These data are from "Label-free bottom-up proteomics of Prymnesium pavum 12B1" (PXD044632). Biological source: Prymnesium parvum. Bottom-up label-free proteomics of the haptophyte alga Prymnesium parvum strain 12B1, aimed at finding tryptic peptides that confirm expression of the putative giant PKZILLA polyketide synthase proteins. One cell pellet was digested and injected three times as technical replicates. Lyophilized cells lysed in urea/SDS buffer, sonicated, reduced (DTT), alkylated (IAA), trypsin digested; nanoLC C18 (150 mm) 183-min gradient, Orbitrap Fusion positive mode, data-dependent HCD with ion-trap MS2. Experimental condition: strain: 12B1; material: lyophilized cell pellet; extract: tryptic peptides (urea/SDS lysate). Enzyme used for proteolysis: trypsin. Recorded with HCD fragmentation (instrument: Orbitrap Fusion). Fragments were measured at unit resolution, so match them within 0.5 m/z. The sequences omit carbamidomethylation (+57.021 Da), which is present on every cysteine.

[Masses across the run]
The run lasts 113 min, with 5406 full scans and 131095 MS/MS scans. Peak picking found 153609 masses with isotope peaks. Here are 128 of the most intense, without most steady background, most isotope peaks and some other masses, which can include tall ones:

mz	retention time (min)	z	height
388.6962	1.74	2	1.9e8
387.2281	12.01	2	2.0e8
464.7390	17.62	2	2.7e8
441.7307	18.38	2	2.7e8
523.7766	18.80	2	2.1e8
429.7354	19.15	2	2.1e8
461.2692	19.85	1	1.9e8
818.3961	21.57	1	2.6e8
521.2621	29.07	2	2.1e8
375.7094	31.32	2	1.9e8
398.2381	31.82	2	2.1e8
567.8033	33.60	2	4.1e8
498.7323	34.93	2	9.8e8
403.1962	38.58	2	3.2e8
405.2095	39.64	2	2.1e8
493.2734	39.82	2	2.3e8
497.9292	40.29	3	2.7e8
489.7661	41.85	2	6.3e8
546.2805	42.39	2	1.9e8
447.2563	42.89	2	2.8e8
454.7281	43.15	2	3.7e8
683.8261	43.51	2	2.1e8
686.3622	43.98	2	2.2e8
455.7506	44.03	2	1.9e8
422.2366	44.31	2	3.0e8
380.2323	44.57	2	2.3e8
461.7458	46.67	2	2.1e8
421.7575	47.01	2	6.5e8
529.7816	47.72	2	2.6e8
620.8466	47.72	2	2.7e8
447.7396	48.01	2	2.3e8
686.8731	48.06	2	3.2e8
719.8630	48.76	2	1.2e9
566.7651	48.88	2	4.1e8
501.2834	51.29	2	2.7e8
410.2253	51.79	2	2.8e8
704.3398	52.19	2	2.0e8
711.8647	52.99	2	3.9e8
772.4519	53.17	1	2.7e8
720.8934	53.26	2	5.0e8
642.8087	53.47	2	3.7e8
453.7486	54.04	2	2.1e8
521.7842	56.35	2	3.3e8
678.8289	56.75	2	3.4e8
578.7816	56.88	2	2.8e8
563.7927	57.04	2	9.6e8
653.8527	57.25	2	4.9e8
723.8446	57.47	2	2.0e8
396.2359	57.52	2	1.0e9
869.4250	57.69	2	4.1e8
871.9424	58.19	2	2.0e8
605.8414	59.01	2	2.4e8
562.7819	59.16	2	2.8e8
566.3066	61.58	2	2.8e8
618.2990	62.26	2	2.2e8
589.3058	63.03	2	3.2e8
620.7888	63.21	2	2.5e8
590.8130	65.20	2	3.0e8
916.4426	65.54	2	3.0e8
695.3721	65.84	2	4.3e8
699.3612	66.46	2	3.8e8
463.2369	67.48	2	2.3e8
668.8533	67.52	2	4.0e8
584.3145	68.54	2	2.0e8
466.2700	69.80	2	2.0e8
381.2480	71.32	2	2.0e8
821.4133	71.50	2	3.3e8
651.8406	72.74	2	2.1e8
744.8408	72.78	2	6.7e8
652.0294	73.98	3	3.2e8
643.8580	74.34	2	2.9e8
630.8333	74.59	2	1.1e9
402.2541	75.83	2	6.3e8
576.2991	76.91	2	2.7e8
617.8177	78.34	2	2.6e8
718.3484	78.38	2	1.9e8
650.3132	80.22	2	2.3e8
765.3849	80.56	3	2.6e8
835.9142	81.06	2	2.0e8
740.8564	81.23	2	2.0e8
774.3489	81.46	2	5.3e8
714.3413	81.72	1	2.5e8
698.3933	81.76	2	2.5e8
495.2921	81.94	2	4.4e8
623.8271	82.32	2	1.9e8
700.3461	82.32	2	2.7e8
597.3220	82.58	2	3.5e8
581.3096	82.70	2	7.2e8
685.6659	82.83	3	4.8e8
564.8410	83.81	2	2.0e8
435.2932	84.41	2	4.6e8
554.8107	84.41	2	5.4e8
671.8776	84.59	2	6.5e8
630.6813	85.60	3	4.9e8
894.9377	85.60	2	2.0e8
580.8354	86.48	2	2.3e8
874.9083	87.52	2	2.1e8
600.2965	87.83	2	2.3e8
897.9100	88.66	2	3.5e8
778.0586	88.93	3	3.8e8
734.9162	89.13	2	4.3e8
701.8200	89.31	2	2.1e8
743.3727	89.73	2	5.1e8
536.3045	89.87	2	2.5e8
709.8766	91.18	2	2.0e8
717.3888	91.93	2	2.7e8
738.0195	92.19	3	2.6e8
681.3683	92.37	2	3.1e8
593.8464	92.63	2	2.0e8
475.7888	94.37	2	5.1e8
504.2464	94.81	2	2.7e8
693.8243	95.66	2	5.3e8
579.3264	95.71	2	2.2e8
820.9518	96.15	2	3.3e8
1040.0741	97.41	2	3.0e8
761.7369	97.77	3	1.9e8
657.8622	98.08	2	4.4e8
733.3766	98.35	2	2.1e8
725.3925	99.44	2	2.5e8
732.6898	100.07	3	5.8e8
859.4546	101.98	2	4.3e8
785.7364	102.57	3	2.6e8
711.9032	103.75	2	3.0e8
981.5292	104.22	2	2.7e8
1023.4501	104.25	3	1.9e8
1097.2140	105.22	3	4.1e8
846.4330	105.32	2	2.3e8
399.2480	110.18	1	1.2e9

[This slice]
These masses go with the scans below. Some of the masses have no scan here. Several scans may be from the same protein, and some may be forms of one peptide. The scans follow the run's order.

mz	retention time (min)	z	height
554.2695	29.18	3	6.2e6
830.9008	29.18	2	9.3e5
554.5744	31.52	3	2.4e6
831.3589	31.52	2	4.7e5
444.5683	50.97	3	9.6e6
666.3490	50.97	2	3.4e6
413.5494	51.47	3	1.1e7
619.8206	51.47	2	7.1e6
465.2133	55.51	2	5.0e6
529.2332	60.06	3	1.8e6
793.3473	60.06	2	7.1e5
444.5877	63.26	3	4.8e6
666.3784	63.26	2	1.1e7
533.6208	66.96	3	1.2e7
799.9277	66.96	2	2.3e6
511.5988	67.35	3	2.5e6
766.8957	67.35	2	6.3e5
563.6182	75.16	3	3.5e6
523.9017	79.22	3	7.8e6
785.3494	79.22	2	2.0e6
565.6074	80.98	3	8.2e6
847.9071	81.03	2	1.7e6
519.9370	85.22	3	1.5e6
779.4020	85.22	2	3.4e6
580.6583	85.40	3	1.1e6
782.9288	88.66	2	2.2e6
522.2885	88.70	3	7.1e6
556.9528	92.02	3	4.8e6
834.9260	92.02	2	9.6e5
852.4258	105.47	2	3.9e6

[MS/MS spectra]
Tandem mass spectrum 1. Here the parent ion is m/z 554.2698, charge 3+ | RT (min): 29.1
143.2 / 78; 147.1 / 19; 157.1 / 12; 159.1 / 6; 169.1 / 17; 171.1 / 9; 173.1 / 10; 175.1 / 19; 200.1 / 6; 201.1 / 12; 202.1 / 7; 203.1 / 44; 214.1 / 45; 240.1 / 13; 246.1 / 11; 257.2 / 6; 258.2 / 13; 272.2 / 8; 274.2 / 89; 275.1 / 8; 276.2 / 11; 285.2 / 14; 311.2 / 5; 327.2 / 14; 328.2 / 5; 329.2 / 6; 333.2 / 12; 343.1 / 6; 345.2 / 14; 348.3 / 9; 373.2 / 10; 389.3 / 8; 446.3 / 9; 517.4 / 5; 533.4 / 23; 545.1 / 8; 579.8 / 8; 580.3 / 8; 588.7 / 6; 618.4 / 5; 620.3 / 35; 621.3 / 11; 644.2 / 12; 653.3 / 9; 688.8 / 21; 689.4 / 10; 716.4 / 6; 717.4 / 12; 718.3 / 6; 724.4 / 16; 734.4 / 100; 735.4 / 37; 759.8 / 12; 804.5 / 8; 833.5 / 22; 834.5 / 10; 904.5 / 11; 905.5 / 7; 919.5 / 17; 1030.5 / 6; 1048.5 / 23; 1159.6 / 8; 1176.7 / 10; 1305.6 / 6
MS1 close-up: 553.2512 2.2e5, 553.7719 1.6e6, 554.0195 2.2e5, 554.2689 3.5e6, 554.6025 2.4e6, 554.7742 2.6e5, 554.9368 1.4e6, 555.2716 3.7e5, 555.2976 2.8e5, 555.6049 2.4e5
Ion assignments:
mz,ion
143.2,b2
147.1,y1
214.1,b3
257.2,a4
258.2,y2-H2O
276.2,y2
285.2,b4
345.2,y6++
389.3,y3
517.4,y4
579.8,y10-H2O++
588.7,y10++
618.4,y5
653.3,y11++
688.8,y12++
689.4,y6
724.4,y13++ or b8-H2O
759.8,y14++
804.5,y7
919.5,y8
1030.5,y9-H2O
1048.5,y9
1159.6,y10-NH3
1176.7,y10
1305.6,y11
Interpretation: AAAAAEQEDDATKIEK (near certain)
Protein: E1 ubiquitin-activating enzyme (AB1Y20_007179, A0AB34IWQ4)

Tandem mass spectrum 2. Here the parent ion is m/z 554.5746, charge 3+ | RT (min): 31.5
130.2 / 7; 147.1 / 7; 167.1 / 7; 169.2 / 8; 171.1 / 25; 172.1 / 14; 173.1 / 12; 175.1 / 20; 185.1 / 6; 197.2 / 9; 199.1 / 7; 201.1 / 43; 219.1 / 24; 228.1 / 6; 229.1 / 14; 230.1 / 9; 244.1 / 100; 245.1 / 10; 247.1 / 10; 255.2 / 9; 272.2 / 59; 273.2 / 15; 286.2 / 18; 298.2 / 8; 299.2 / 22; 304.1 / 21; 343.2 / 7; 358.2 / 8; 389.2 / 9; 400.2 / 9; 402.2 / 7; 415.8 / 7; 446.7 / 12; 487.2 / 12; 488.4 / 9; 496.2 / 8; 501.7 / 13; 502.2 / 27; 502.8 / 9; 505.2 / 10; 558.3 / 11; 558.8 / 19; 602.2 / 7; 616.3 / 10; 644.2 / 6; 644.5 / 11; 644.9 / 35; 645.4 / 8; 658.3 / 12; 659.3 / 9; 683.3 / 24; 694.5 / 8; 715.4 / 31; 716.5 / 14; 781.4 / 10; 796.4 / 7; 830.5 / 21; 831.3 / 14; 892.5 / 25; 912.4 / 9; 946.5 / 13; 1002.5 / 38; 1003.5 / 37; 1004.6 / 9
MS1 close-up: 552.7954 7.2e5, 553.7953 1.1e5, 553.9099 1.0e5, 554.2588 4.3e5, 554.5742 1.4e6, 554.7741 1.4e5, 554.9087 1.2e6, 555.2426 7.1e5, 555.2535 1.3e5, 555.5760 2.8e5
Ion assignments:
mz,ion
175.1,y1
201.1,y3++
244.1,b3
255.2,y2-NH3
272.2,y2
400.2,y3
415.8,y8++
487.2,y4
501.7,y10++
558.3,y11++
644.5,y13++
658.3,y6
715.4,y7
716.5,y7 M+1
830.5,y8
831.3,y8 M+1
1002.5,y10
Interpretation: AGDMGDLGDDGGNSKPR (near certain)
Protein: Uncharacterized protein (AB1Y20_005371, A0AB34J5M2)

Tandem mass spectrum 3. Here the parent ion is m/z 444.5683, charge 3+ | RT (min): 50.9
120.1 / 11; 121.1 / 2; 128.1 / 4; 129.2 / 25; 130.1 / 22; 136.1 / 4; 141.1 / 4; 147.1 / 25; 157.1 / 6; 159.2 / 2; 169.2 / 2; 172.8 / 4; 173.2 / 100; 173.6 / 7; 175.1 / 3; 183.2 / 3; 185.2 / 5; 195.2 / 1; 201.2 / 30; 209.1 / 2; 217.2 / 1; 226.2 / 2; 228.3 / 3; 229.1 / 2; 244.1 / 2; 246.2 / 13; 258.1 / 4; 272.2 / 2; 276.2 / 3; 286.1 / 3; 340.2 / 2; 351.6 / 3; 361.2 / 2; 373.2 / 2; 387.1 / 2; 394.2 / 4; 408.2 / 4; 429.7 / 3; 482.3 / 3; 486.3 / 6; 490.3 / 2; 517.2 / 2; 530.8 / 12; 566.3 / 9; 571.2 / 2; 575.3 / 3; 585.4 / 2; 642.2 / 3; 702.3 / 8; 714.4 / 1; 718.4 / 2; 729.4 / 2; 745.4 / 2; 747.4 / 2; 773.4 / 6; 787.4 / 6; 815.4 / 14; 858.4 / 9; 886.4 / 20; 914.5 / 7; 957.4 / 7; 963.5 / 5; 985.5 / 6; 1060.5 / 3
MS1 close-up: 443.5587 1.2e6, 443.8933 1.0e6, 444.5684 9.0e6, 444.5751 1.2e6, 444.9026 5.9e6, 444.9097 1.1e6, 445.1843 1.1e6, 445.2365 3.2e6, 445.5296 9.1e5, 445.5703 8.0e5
Ion assignments:
mz,ion
129.2,y1-H2O
147.1,y1
173.2,a2
183.2,b2-H2O
201.2,b2
228.3,y2-H2O
244.1,a3
246.2,y2
272.2,b3
286.1,b6++
482.3,y8++
490.3,y4
530.8,y9++
566.3,y10++
571.2,b6
858.4,y7-H2O
963.5,y8
1060.5,y9
Interpretation: SLAPSDRDMLVK (near certain)
Protein: Cyclic nucleotide-binding domain-containing protein (AB1Y20_006980, A0AB34J013)

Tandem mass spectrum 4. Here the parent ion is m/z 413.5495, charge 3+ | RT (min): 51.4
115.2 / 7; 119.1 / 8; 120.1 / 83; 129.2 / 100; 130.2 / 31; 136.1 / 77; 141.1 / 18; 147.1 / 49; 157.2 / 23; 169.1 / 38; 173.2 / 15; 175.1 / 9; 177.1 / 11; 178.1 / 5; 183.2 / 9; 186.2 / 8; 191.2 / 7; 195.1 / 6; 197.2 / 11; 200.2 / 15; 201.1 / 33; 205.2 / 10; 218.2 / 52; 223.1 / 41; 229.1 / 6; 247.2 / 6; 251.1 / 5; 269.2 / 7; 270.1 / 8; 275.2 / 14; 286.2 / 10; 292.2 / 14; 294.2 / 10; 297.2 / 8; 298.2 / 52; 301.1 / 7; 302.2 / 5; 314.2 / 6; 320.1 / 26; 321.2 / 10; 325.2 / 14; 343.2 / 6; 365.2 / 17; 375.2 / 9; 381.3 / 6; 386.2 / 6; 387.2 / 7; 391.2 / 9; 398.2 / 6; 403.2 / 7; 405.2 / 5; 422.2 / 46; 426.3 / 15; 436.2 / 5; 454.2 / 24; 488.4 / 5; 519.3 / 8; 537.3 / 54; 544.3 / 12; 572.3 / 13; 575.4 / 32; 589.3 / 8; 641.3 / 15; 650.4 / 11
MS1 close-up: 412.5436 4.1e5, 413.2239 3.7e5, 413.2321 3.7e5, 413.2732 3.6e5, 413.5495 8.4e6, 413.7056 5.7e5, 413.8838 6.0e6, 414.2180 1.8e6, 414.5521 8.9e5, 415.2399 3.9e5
Ion assignments:
mz,ion
120.1,Imm-F
129.2,y1-H2O
136.1,Imm-Y
147.1,y1
183.2,y3++
195.1,b3++
200.2,y2-H2O
218.2,y2
269.2,y5++
275.2,b2-NH3
286.2,b5-H2O++
292.2,b2
365.2,y3
405.2,y4-NH3
422.2,y4
519.3,y5-H2O
537.3,y5
589.3,b5
650.4,y6
Interpretation: YKPAEIDGFAK (near certain)
Protein: DUF6815 domain-containing protein (AB1Y20_023403, A0AB34JDR4)

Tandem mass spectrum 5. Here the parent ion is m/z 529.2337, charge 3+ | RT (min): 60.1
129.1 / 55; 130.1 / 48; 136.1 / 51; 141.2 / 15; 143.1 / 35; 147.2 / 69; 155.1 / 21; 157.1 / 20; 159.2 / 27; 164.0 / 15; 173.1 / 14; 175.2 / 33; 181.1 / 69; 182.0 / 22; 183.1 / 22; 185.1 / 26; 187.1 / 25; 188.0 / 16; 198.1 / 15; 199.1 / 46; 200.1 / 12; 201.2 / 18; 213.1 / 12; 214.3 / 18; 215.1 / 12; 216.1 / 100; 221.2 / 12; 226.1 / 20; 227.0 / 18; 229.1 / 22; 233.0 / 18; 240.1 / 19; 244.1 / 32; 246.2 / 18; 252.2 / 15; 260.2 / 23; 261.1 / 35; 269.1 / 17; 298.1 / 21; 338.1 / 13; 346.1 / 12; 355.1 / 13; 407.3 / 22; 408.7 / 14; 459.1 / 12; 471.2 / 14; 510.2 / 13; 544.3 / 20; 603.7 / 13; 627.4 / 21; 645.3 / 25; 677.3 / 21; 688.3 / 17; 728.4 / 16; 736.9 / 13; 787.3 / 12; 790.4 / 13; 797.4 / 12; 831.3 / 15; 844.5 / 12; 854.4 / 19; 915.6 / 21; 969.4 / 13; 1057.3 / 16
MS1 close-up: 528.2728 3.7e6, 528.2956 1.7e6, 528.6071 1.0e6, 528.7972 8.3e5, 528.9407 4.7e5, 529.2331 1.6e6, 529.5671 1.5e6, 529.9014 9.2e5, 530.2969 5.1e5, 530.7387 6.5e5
Ion assignments:
mz,ion
129.1,y1-H2O
136.1,Imm-Y
147.2,y1
198.1,b2-H2O
199.1,b2-NH3
216.1,b2
260.2,y2
407.3,y3
459.1,b4
544.3,y4
854.4,y6
969.4,y7
Interpretation: SQQDASDYM(+15.99)HFLK (near certain)
Protein: Cyclic nucleotide-binding domain-containing protein (AB1Y20_006980, A0AB34J013)

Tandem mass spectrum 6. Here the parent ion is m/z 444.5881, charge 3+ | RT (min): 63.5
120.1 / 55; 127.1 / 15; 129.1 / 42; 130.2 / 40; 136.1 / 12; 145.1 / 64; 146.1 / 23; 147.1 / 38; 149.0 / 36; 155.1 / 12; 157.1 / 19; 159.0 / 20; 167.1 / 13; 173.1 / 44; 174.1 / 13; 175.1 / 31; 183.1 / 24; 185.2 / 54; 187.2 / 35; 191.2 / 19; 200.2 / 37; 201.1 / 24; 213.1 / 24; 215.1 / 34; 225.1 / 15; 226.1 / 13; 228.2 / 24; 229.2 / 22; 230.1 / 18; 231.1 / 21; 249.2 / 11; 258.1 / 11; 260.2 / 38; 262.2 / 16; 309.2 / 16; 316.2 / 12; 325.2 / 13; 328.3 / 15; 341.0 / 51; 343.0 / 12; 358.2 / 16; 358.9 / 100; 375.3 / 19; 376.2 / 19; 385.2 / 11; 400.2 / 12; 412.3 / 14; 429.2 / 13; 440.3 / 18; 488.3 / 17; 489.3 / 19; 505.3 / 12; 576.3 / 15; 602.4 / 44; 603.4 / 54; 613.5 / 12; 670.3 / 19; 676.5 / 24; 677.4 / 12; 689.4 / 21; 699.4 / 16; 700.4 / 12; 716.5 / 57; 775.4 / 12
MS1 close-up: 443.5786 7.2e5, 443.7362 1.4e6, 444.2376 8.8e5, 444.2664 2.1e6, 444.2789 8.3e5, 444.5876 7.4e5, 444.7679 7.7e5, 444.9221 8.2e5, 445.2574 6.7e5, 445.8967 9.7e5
Ion assignments:
mz,ion
120.1,Imm-F
129.1,y1-H2O
147.1,y1
187.2,y3++
200.2,a2
228.2,b2
260.2,y2
488.3,y9++
602.4,y6 or y11++
699.4,y7
Interpretation: KVEFEPGATIIK (near certain)
Protein: Cyclic nucleotide-binding domain-containing protein (AB1Y20_006980, A0AB34J013)

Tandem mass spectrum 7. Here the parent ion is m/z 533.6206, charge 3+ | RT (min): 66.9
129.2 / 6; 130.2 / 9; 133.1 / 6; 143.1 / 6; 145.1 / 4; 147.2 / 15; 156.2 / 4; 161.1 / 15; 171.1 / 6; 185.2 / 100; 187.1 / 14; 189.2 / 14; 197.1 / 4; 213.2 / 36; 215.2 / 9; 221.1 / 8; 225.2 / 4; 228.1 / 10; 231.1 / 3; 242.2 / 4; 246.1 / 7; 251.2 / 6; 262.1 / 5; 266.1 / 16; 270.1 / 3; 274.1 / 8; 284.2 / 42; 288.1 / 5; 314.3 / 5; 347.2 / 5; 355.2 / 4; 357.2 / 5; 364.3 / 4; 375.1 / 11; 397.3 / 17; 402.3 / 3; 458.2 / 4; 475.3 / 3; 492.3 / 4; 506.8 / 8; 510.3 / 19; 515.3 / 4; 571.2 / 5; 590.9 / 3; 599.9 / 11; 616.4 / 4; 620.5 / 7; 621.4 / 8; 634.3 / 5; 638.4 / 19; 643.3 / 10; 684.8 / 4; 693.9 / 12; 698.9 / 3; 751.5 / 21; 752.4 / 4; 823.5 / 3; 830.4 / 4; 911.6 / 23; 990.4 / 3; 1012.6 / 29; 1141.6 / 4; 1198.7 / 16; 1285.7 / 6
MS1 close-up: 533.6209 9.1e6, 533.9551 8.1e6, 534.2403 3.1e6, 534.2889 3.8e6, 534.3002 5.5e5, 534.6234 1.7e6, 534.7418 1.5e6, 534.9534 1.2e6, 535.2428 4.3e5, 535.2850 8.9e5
Ion assignments:
mz,ion
129.2,y1-H2O
130.2,y1-NH3
147.2,y1
185.2,a2
213.2,b2
266.1,y2-H2O
284.2,y2
314.3,b3
397.3,y3
458.2,b5
492.3,y4-H2O
506.8,y8++
510.3,y4
571.2,y9++
590.9,y10-H2O++
599.9,y10++
620.5,y5-H2O
621.4,y5-NH3
634.3,y11-H2O++
638.4,y5
643.3,y11++
684.8,y12-H2O++
693.9,y12++
751.5,y6
752.4,y6 M+1
830.4,b8-H2O
911.6,y7
1012.6,y8
1141.6,y9
1198.7,y10
1285.7,y11
Interpretation: VLTSGETCLQLIHK (near certain)
Protein: DUF6815 domain-containing protein (AB1Y20_023403, A0AB34JDR4)

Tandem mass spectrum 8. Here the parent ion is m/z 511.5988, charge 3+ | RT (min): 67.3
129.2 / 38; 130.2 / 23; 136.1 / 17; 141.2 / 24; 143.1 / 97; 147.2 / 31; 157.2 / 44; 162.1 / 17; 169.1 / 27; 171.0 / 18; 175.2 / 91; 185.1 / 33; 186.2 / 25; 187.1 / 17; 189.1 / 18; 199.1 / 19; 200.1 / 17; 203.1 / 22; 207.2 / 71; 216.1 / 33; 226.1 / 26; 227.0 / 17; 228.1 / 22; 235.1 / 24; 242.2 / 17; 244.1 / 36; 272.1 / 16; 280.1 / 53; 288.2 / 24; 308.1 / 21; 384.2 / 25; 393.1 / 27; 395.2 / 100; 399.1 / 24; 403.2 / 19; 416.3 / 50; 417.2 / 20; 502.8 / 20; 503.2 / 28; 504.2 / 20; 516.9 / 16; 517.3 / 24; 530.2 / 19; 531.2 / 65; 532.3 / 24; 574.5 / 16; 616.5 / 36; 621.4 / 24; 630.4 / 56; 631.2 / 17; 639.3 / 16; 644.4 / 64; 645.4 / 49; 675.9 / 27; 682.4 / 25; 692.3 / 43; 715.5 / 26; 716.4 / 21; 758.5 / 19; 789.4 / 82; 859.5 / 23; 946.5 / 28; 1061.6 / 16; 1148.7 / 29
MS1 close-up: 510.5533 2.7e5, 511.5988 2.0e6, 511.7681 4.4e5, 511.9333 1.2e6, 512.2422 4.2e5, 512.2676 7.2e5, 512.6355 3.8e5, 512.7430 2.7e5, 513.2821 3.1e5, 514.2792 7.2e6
Ion assignments:
mz,ion
129.2,b3++
143.1,b2
157.2,y1-H2O
175.2,y1
288.2,y2
416.3,y3
531.2,y4 or y9++
574.5,y10++
639.3,y11++
644.4,y5
Interpretation: AANESDSTILDKLR (near certain)
Protein: E1 ubiquitin-activating enzyme (AB1Y20_007179, A0AB34IWQ4)

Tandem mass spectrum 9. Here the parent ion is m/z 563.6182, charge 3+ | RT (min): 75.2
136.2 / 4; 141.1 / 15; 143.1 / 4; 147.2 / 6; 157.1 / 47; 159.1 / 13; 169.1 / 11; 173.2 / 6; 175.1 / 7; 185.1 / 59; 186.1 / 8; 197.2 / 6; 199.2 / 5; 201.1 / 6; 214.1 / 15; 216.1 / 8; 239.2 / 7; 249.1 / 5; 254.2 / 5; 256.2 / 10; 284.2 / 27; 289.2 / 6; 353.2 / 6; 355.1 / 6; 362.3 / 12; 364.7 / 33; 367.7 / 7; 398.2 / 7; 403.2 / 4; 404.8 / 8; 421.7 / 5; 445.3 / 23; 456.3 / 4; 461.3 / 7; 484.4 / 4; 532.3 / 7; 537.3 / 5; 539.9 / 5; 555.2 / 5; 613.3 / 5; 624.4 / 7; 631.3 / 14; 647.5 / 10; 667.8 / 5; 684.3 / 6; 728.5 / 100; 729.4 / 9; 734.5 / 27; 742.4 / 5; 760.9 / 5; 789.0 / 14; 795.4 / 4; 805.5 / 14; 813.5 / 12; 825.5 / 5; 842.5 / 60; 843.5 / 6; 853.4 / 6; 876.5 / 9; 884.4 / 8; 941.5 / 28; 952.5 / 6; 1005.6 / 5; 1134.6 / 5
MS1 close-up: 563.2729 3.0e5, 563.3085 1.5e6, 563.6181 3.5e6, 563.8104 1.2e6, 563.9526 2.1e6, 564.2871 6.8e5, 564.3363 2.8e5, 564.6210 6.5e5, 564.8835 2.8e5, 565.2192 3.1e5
Ion assignments:
mz,ion
141.1,a2
147.2,y1
159.1,Imm-W
169.1,b2
355.1,b3
362.3,y3
367.7,y7++
403.2,y8++
456.3,b4
461.3,y4
532.3,y5
537.3,b5-H2O
555.2,b5
647.5,y6
667.8,y13++
684.3,b6
734.5,y7
760.9,y14++
795.4,b7-H2O
805.5,y8
813.5,b7
876.5,y9
884.4,b8
1005.6,y10
1134.6,y11
Interpretation: APWTVEEAASDAVSKK (near certain)
Protein: FKBP3 basic tilted helix bundle domain-containing protein (AB1Y20_006610, A0AB34J193)

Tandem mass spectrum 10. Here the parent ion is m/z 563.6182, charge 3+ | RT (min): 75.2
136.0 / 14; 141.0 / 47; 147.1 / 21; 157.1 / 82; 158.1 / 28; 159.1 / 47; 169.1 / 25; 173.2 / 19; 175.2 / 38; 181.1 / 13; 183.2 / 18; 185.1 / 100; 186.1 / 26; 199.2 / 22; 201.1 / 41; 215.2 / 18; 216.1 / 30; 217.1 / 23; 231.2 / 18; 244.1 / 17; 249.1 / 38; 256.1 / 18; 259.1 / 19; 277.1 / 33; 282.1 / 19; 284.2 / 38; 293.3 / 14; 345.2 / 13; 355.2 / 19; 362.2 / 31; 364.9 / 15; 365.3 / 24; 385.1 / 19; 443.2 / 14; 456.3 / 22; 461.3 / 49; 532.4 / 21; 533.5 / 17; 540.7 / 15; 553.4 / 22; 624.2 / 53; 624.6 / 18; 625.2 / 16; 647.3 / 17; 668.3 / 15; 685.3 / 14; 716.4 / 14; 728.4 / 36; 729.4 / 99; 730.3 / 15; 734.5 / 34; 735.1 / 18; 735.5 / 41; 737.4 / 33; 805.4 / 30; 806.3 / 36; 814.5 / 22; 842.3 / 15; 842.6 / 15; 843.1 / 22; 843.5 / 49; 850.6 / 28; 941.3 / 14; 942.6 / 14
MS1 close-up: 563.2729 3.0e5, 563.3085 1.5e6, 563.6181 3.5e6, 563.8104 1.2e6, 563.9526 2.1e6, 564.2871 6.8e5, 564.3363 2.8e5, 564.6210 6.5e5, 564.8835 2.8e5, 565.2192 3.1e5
The same precursor as scan 9 and at about the same time. Shared peaks include that scan's y1, y3, y4, y5, y6, y7, y8 and y13++.
Ion assignments:
mz,ion
141.0,a2
147.1,y1
159.1,Imm-W
169.1,b2
231.2,y4++
345.2,y3-NH3
355.2,b3
362.2,y3
443.2,b8++ or y4-H2O
456.3,b4
461.3,y4
532.4,y5
647.3,y6
668.3,y13++
716.4,y7-H2O
734.5,y7
805.4,y8
Interpretation: APWTVEEAASDAVSKK (near certain)
Protein: FKBP3 basic tilted helix bundle domain-containing protein (AB1Y20_006610, A0AB34J193)

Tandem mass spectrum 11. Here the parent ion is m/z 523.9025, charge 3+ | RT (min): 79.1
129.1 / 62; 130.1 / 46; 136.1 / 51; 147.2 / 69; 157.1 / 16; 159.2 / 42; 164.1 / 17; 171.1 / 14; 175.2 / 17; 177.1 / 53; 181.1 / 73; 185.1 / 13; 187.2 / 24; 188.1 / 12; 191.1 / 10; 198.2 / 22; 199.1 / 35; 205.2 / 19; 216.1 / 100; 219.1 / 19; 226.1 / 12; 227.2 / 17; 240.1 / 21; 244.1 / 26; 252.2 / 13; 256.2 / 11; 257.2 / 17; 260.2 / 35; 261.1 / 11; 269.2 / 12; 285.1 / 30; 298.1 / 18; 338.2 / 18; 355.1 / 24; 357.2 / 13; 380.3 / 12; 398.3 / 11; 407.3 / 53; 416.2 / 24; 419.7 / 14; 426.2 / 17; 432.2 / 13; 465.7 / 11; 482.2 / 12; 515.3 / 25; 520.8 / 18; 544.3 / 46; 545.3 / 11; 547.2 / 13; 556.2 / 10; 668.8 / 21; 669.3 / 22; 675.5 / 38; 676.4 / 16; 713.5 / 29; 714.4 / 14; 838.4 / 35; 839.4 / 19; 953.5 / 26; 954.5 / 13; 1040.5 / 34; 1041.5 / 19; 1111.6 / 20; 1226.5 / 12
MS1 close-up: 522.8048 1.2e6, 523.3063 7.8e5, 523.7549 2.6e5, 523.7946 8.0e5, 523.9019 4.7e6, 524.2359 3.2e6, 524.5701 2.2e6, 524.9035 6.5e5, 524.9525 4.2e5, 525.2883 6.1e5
Against scan 5, the neutral mass is about 15.99 Da lighter. The peaks in common include scan 5's b2, y1, y2, y3 and y4. Shifted by that mass: that scan's y6 to 838.4, y7 to 953.5.
Ion assignments:
mz,ion
129.1,y1-H2O
136.1,Imm-Y
147.2,y1
198.2,b2-H2O
199.1,b2-NH3
216.1,b2
260.2,y2
407.3,y3
419.7,y6++
520.8,y8++
544.3,y4
545.3,y4 M+1
556.2,y9++
675.5,y5
676.4,y5 M+1
838.4,y6
839.4,y6 M+1
953.5,y7
954.5,y7 M+1
1040.5,y8
1041.5,y8 M+1
1111.6,y9
1226.5,y10
Interpretation: SQQDASDYMHFLK (near certain)
Protein: Cyclic nucleotide-binding domain-containing protein (AB1Y20_006980, A0AB34J013)

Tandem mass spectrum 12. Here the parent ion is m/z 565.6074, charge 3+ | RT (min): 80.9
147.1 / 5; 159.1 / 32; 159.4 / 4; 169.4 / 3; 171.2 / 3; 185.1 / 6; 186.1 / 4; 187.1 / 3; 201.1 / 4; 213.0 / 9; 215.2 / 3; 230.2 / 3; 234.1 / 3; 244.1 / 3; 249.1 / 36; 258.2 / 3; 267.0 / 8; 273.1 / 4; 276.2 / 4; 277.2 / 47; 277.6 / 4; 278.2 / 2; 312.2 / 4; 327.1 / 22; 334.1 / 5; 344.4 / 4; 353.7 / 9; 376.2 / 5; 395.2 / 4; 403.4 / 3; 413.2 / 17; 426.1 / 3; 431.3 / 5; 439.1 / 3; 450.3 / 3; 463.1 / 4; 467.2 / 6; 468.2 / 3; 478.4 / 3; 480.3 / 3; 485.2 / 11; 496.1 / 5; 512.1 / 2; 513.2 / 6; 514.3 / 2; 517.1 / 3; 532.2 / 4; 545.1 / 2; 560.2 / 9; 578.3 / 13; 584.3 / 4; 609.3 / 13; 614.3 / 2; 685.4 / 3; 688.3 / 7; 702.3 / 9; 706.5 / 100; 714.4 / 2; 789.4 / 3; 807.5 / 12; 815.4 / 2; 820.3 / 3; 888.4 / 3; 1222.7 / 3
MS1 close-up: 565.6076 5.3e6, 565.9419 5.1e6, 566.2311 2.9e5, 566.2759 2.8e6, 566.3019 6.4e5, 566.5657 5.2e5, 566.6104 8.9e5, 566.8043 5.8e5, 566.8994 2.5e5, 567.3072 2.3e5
Ion assignments:
mz,ion
147.1,y1
159.1,Imm-W
249.1,a2
258.2,y2-H2O
276.2,y2
277.2,b2
353.7,y6++
376.2,b3
413.2,y3
609.3,y5
685.4,b6-NH3
702.3,b6
706.5,y6
807.5,y7
888.4,b7
1222.7,y10
Interpretation: FEVPDNWTPPVHEK (near certain)
Protein: Cyclic nucleotide-binding domain-containing protein (AB1Y20_006980, A0AB34J013)

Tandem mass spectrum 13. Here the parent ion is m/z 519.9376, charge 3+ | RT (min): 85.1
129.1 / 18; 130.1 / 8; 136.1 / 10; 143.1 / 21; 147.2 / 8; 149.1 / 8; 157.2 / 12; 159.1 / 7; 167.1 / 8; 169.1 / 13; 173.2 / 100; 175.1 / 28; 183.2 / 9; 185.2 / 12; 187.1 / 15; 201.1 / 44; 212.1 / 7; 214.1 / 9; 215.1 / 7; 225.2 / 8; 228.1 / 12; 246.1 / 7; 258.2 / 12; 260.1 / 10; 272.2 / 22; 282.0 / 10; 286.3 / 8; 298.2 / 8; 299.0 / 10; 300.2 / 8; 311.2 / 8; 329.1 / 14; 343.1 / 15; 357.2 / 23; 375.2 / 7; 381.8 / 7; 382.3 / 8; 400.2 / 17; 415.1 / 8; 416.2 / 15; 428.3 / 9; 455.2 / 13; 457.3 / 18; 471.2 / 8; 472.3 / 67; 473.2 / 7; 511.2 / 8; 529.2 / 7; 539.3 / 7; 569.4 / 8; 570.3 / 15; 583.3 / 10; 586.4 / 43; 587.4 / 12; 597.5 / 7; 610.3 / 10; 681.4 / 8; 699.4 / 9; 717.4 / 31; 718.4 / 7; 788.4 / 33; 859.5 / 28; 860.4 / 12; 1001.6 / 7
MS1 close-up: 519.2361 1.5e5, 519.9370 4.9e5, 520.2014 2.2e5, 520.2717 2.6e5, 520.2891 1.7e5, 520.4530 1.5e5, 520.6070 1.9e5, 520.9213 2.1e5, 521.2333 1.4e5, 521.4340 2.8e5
Ion assignments:
mz,ion
157.2,y1-H2O
173.2,a2
175.1,y1
183.2,b2-H2O
201.1,b2
272.2,b3
343.1,b4
357.2,y3-H2O
375.2,y3
472.3,y4
473.2,y4 M+1
539.3,b6-H2O
583.3,b13-H2O++
586.4,y5
587.4,y5 M+1
610.3,b7-H2O
681.4,b8-H2O
699.4,b8
717.4,y6
718.4,y6 M+1
788.4,y7
859.5,y8
860.4,y8 M+1
1001.6,y10
Interpretation: SLAAVDAAAAMNPSLR (near certain)
Protein: E1 ubiquitin-activating enzyme (AB1Y20_007179, A0AB34IWQ4)

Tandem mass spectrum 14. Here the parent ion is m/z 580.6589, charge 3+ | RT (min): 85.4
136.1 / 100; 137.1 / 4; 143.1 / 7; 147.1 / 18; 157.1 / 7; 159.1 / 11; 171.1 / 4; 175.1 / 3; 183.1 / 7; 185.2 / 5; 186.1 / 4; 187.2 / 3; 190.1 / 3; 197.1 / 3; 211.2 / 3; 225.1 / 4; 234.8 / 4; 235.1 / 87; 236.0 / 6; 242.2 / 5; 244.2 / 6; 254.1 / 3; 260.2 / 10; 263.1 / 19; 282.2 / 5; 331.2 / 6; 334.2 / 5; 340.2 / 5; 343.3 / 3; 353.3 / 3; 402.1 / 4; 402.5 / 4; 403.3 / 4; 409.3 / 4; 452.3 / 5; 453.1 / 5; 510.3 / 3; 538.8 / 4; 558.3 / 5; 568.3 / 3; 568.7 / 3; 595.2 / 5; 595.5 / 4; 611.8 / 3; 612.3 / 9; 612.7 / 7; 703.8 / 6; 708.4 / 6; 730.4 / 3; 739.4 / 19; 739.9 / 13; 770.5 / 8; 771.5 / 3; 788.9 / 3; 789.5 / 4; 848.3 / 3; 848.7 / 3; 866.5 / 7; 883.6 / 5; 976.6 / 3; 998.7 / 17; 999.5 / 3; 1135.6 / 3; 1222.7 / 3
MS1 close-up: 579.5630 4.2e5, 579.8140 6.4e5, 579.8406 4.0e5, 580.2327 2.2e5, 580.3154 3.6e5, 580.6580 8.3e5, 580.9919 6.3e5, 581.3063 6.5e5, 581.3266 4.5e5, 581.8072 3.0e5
Ion assignments:
mz,ion
136.1,Imm-Y
147.1,y1
235.1,a2
242.2,y2-H2O
260.2,y2
263.1,b2
331.2,y3
334.2,b3
568.3,y11++
611.8,y12++
739.4,y15++
770.5,y8
771.5,y8 M+1
883.6,y9
998.7,y10
999.5,y10 M+1
1135.6,y11
1222.7,y12
Interpretation: YVAALSHDLGTPIAALK (near certain)
Protein: Histidine kinase (AB1Y20_004526, A0AB34IZC8)

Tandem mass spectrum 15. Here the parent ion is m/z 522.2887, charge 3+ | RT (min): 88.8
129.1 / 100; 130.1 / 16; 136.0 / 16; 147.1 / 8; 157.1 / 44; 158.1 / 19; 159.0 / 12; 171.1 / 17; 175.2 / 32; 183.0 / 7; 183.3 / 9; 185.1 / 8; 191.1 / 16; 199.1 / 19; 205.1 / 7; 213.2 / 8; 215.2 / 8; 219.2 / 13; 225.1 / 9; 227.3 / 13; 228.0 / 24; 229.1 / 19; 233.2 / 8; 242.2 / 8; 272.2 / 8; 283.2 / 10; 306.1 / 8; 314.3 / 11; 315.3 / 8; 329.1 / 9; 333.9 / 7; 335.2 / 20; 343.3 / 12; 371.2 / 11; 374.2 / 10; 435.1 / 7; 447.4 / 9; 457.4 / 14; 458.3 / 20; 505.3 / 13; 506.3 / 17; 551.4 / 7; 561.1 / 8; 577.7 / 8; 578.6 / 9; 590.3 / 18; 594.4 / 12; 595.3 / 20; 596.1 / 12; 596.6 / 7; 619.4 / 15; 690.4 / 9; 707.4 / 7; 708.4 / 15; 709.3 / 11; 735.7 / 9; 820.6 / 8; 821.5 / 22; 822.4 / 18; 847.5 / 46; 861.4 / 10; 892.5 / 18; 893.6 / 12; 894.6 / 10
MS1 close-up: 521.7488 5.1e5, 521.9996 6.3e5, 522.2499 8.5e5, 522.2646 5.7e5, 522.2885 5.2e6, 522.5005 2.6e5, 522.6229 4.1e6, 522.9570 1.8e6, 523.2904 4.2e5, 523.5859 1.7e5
Ion assignments:
mz,ion
129.1,a2
157.1,b2
175.2,y1
228.0,b3
272.2,y2
343.3,y3
457.4,y4
561.1,b6
594.4,y5
690.4,y6-NH3
707.4,y6
820.6,y7
Interpretation: GVAFGELALLHNAPR (near certain)
Protein: Cyclic nucleotide-binding domain-containing protein (AB1Y20_006980, A0AB34J013)

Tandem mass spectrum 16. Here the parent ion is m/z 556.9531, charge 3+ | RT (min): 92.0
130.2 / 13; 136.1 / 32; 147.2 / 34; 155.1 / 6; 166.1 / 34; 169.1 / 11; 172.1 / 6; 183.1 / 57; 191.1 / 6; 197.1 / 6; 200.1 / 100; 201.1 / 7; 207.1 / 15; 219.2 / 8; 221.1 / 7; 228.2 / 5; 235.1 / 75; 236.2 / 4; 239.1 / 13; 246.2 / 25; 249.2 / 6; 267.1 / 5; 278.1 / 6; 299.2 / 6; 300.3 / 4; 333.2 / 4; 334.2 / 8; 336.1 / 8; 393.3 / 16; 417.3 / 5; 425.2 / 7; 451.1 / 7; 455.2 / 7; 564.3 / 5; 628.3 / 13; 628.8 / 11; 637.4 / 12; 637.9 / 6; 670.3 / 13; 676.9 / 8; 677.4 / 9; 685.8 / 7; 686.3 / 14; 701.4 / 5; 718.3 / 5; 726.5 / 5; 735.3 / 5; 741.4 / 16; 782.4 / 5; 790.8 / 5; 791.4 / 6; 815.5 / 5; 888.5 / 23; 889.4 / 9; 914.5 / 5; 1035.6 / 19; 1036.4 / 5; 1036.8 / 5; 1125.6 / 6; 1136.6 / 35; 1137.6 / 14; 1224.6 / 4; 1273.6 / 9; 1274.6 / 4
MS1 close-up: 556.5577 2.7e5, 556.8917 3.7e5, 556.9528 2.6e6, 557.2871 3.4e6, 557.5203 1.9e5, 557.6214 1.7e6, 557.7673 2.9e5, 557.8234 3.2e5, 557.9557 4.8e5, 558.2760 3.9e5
Ion assignments:
mz,ion
136.1,Imm-Y
147.2,y1
172.1,a2
183.1,b2-NH3
197.1,y3++
200.1,b2
228.2,y2-H2O
246.2,y2
267.1,b5++
299.2,b3
393.3,y3
628.3,y10-H2O++
637.4,y10++
670.3,y5
676.9,y11-H2O++
686.3,y11++
726.5,y12-H2O++
735.3,y12++
741.4,y6
888.5,y7
889.4,y7 M+1
1035.6,y8
1036.4,y8 M+1
1136.6,y9
1137.6,y9 M+1
1273.6,y10
1274.6,y10 M+1
Interpretation: AQVPHTFFANYFVK (near certain)
Protein: DUF6815 domain-containing protein (AB1Y20_023403, A0AB34JDR4)

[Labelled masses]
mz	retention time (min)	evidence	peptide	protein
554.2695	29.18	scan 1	AAAAAEQEDDATKIEK	E1 ubiquitin-activating enzyme (A0AB34IWQ4)
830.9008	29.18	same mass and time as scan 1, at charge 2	AAAAAEQEDDATKIEK	E1 ubiquitin-activating enzyme (A0AB34IWQ4)
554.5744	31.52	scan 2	AGDMGDLGDDGGNSKPR	Uncharacterized protein (A0AB34J5M2)
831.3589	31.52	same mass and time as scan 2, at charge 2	AGDMGDLGDDGGNSKPR	Uncharacterized protein (A0AB34J5M2)
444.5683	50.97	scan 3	SLAPSDRDMLVK	Cyclic nucleotide-binding domain-containing protein (A0AB34J013)
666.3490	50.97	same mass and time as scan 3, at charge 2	SLAPSDRDMLVK	Cyclic nucleotide-binding domain-containing protein (A0AB34J013)
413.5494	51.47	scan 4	YKPAEIDGFAK	DUF6815 domain-containing protein (A0AB34JDR4)
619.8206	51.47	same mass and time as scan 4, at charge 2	YKPAEIDGFAK	DUF6815 domain-containing protein (A0AB34JDR4)
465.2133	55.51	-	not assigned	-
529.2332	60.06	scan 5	SQQDASDYM(+15.99)HFLK	Cyclic nucleotide-binding domain-containing protein (A0AB34J013)
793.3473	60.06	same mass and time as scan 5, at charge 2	SQQDASDYM(+15.99)HFLK	Cyclic nucleotide-binding domain-containing protein (A0AB34J013)
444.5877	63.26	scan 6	KVEFEPGATIIK	Cyclic nucleotide-binding domain-containing protein (A0AB34J013)
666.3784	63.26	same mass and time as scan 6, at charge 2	KVEFEPGATIIK	Cyclic nucleotide-binding domain-containing protein (A0AB34J013)
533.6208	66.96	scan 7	VLTSGETCLQLIHK	DUF6815 domain-containing protein (A0AB34JDR4)
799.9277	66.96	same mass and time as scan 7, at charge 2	VLTSGETCLQLIHK	DUF6815 domain-containing protein (A0AB34JDR4)
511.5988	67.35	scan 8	AANESDSTILDKLR	E1 ubiquitin-activating enzyme (A0AB34IWQ4)
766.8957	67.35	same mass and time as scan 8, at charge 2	AANESDSTILDKLR	E1 ubiquitin-activating enzyme (A0AB34IWQ4)
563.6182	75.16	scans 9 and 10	APWTVEEAASDAVSKK	FKBP3 basic tilted helix bundle domain-containing protein (A0AB34J193)
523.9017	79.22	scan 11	SQQDASDYMHFLK	Cyclic nucleotide-binding domain-containing protein (A0AB34J013)
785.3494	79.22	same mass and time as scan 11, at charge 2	SQQDASDYMHFLK	Cyclic nucleotide-binding domain-containing protein (A0AB34J013)
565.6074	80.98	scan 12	FEVPDNWTPPVHEK	Cyclic nucleotide-binding domain-containing protein (A0AB34J013)
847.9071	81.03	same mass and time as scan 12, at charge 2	FEVPDNWTPPVHEK	Cyclic nucleotide-binding domain-containing protein (A0AB34J013)
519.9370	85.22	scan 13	SLAAVDAAAAMNPSLR	E1 ubiquitin-activating enzyme (A0AB34IWQ4)
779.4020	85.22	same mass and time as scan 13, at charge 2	SLAAVDAAAAMNPSLR	E1 ubiquitin-activating enzyme (A0AB34IWQ4)
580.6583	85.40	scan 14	YVAALSHDLGTPIAALK	Histidine kinase (A0AB34IZC8)
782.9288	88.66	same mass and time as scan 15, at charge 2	GVAFGELALLHNAPR	Cyclic nucleotide-binding domain-containing protein (A0AB34J013)
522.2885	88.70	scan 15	GVAFGELALLHNAPR	Cyclic nucleotide-binding domain-containing protein (A0AB34J013)
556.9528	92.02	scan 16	AQVPHTFFANYFVK	DUF6815 domain-containing protein (A0AB34JDR4)
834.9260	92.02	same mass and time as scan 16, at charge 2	AQVPHTFFANYFVK	DUF6815 domain-containing protein (A0AB34JDR4)
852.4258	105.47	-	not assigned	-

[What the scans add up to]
- Scans 1, 8 and 13: 3 peptides of E1 ubiquitin-activating enzyme (AB1Y20_007179, A0AB34IWQ4). These scans cover residues 527-542, 677-690 and 838-853 of its 1103 residues.
- Scans 3, 5, 6, 11, 12 and 15: 5 peptides of Cyclic nucleotide-binding domain-containing protein (AB1Y20_006980, A0AB34J013). These scans cover residues 82-95, 115-126, 130-141, 175-189 and 217-229 of its 348 residues.
- Scans 4, 7 and 16: 3 peptides of DUF6815 domain-containing protein (AB1Y20_023403, A0AB34JDR4). These scans cover residues 33-46, 549-559 and 756-769 of its 1337 residues.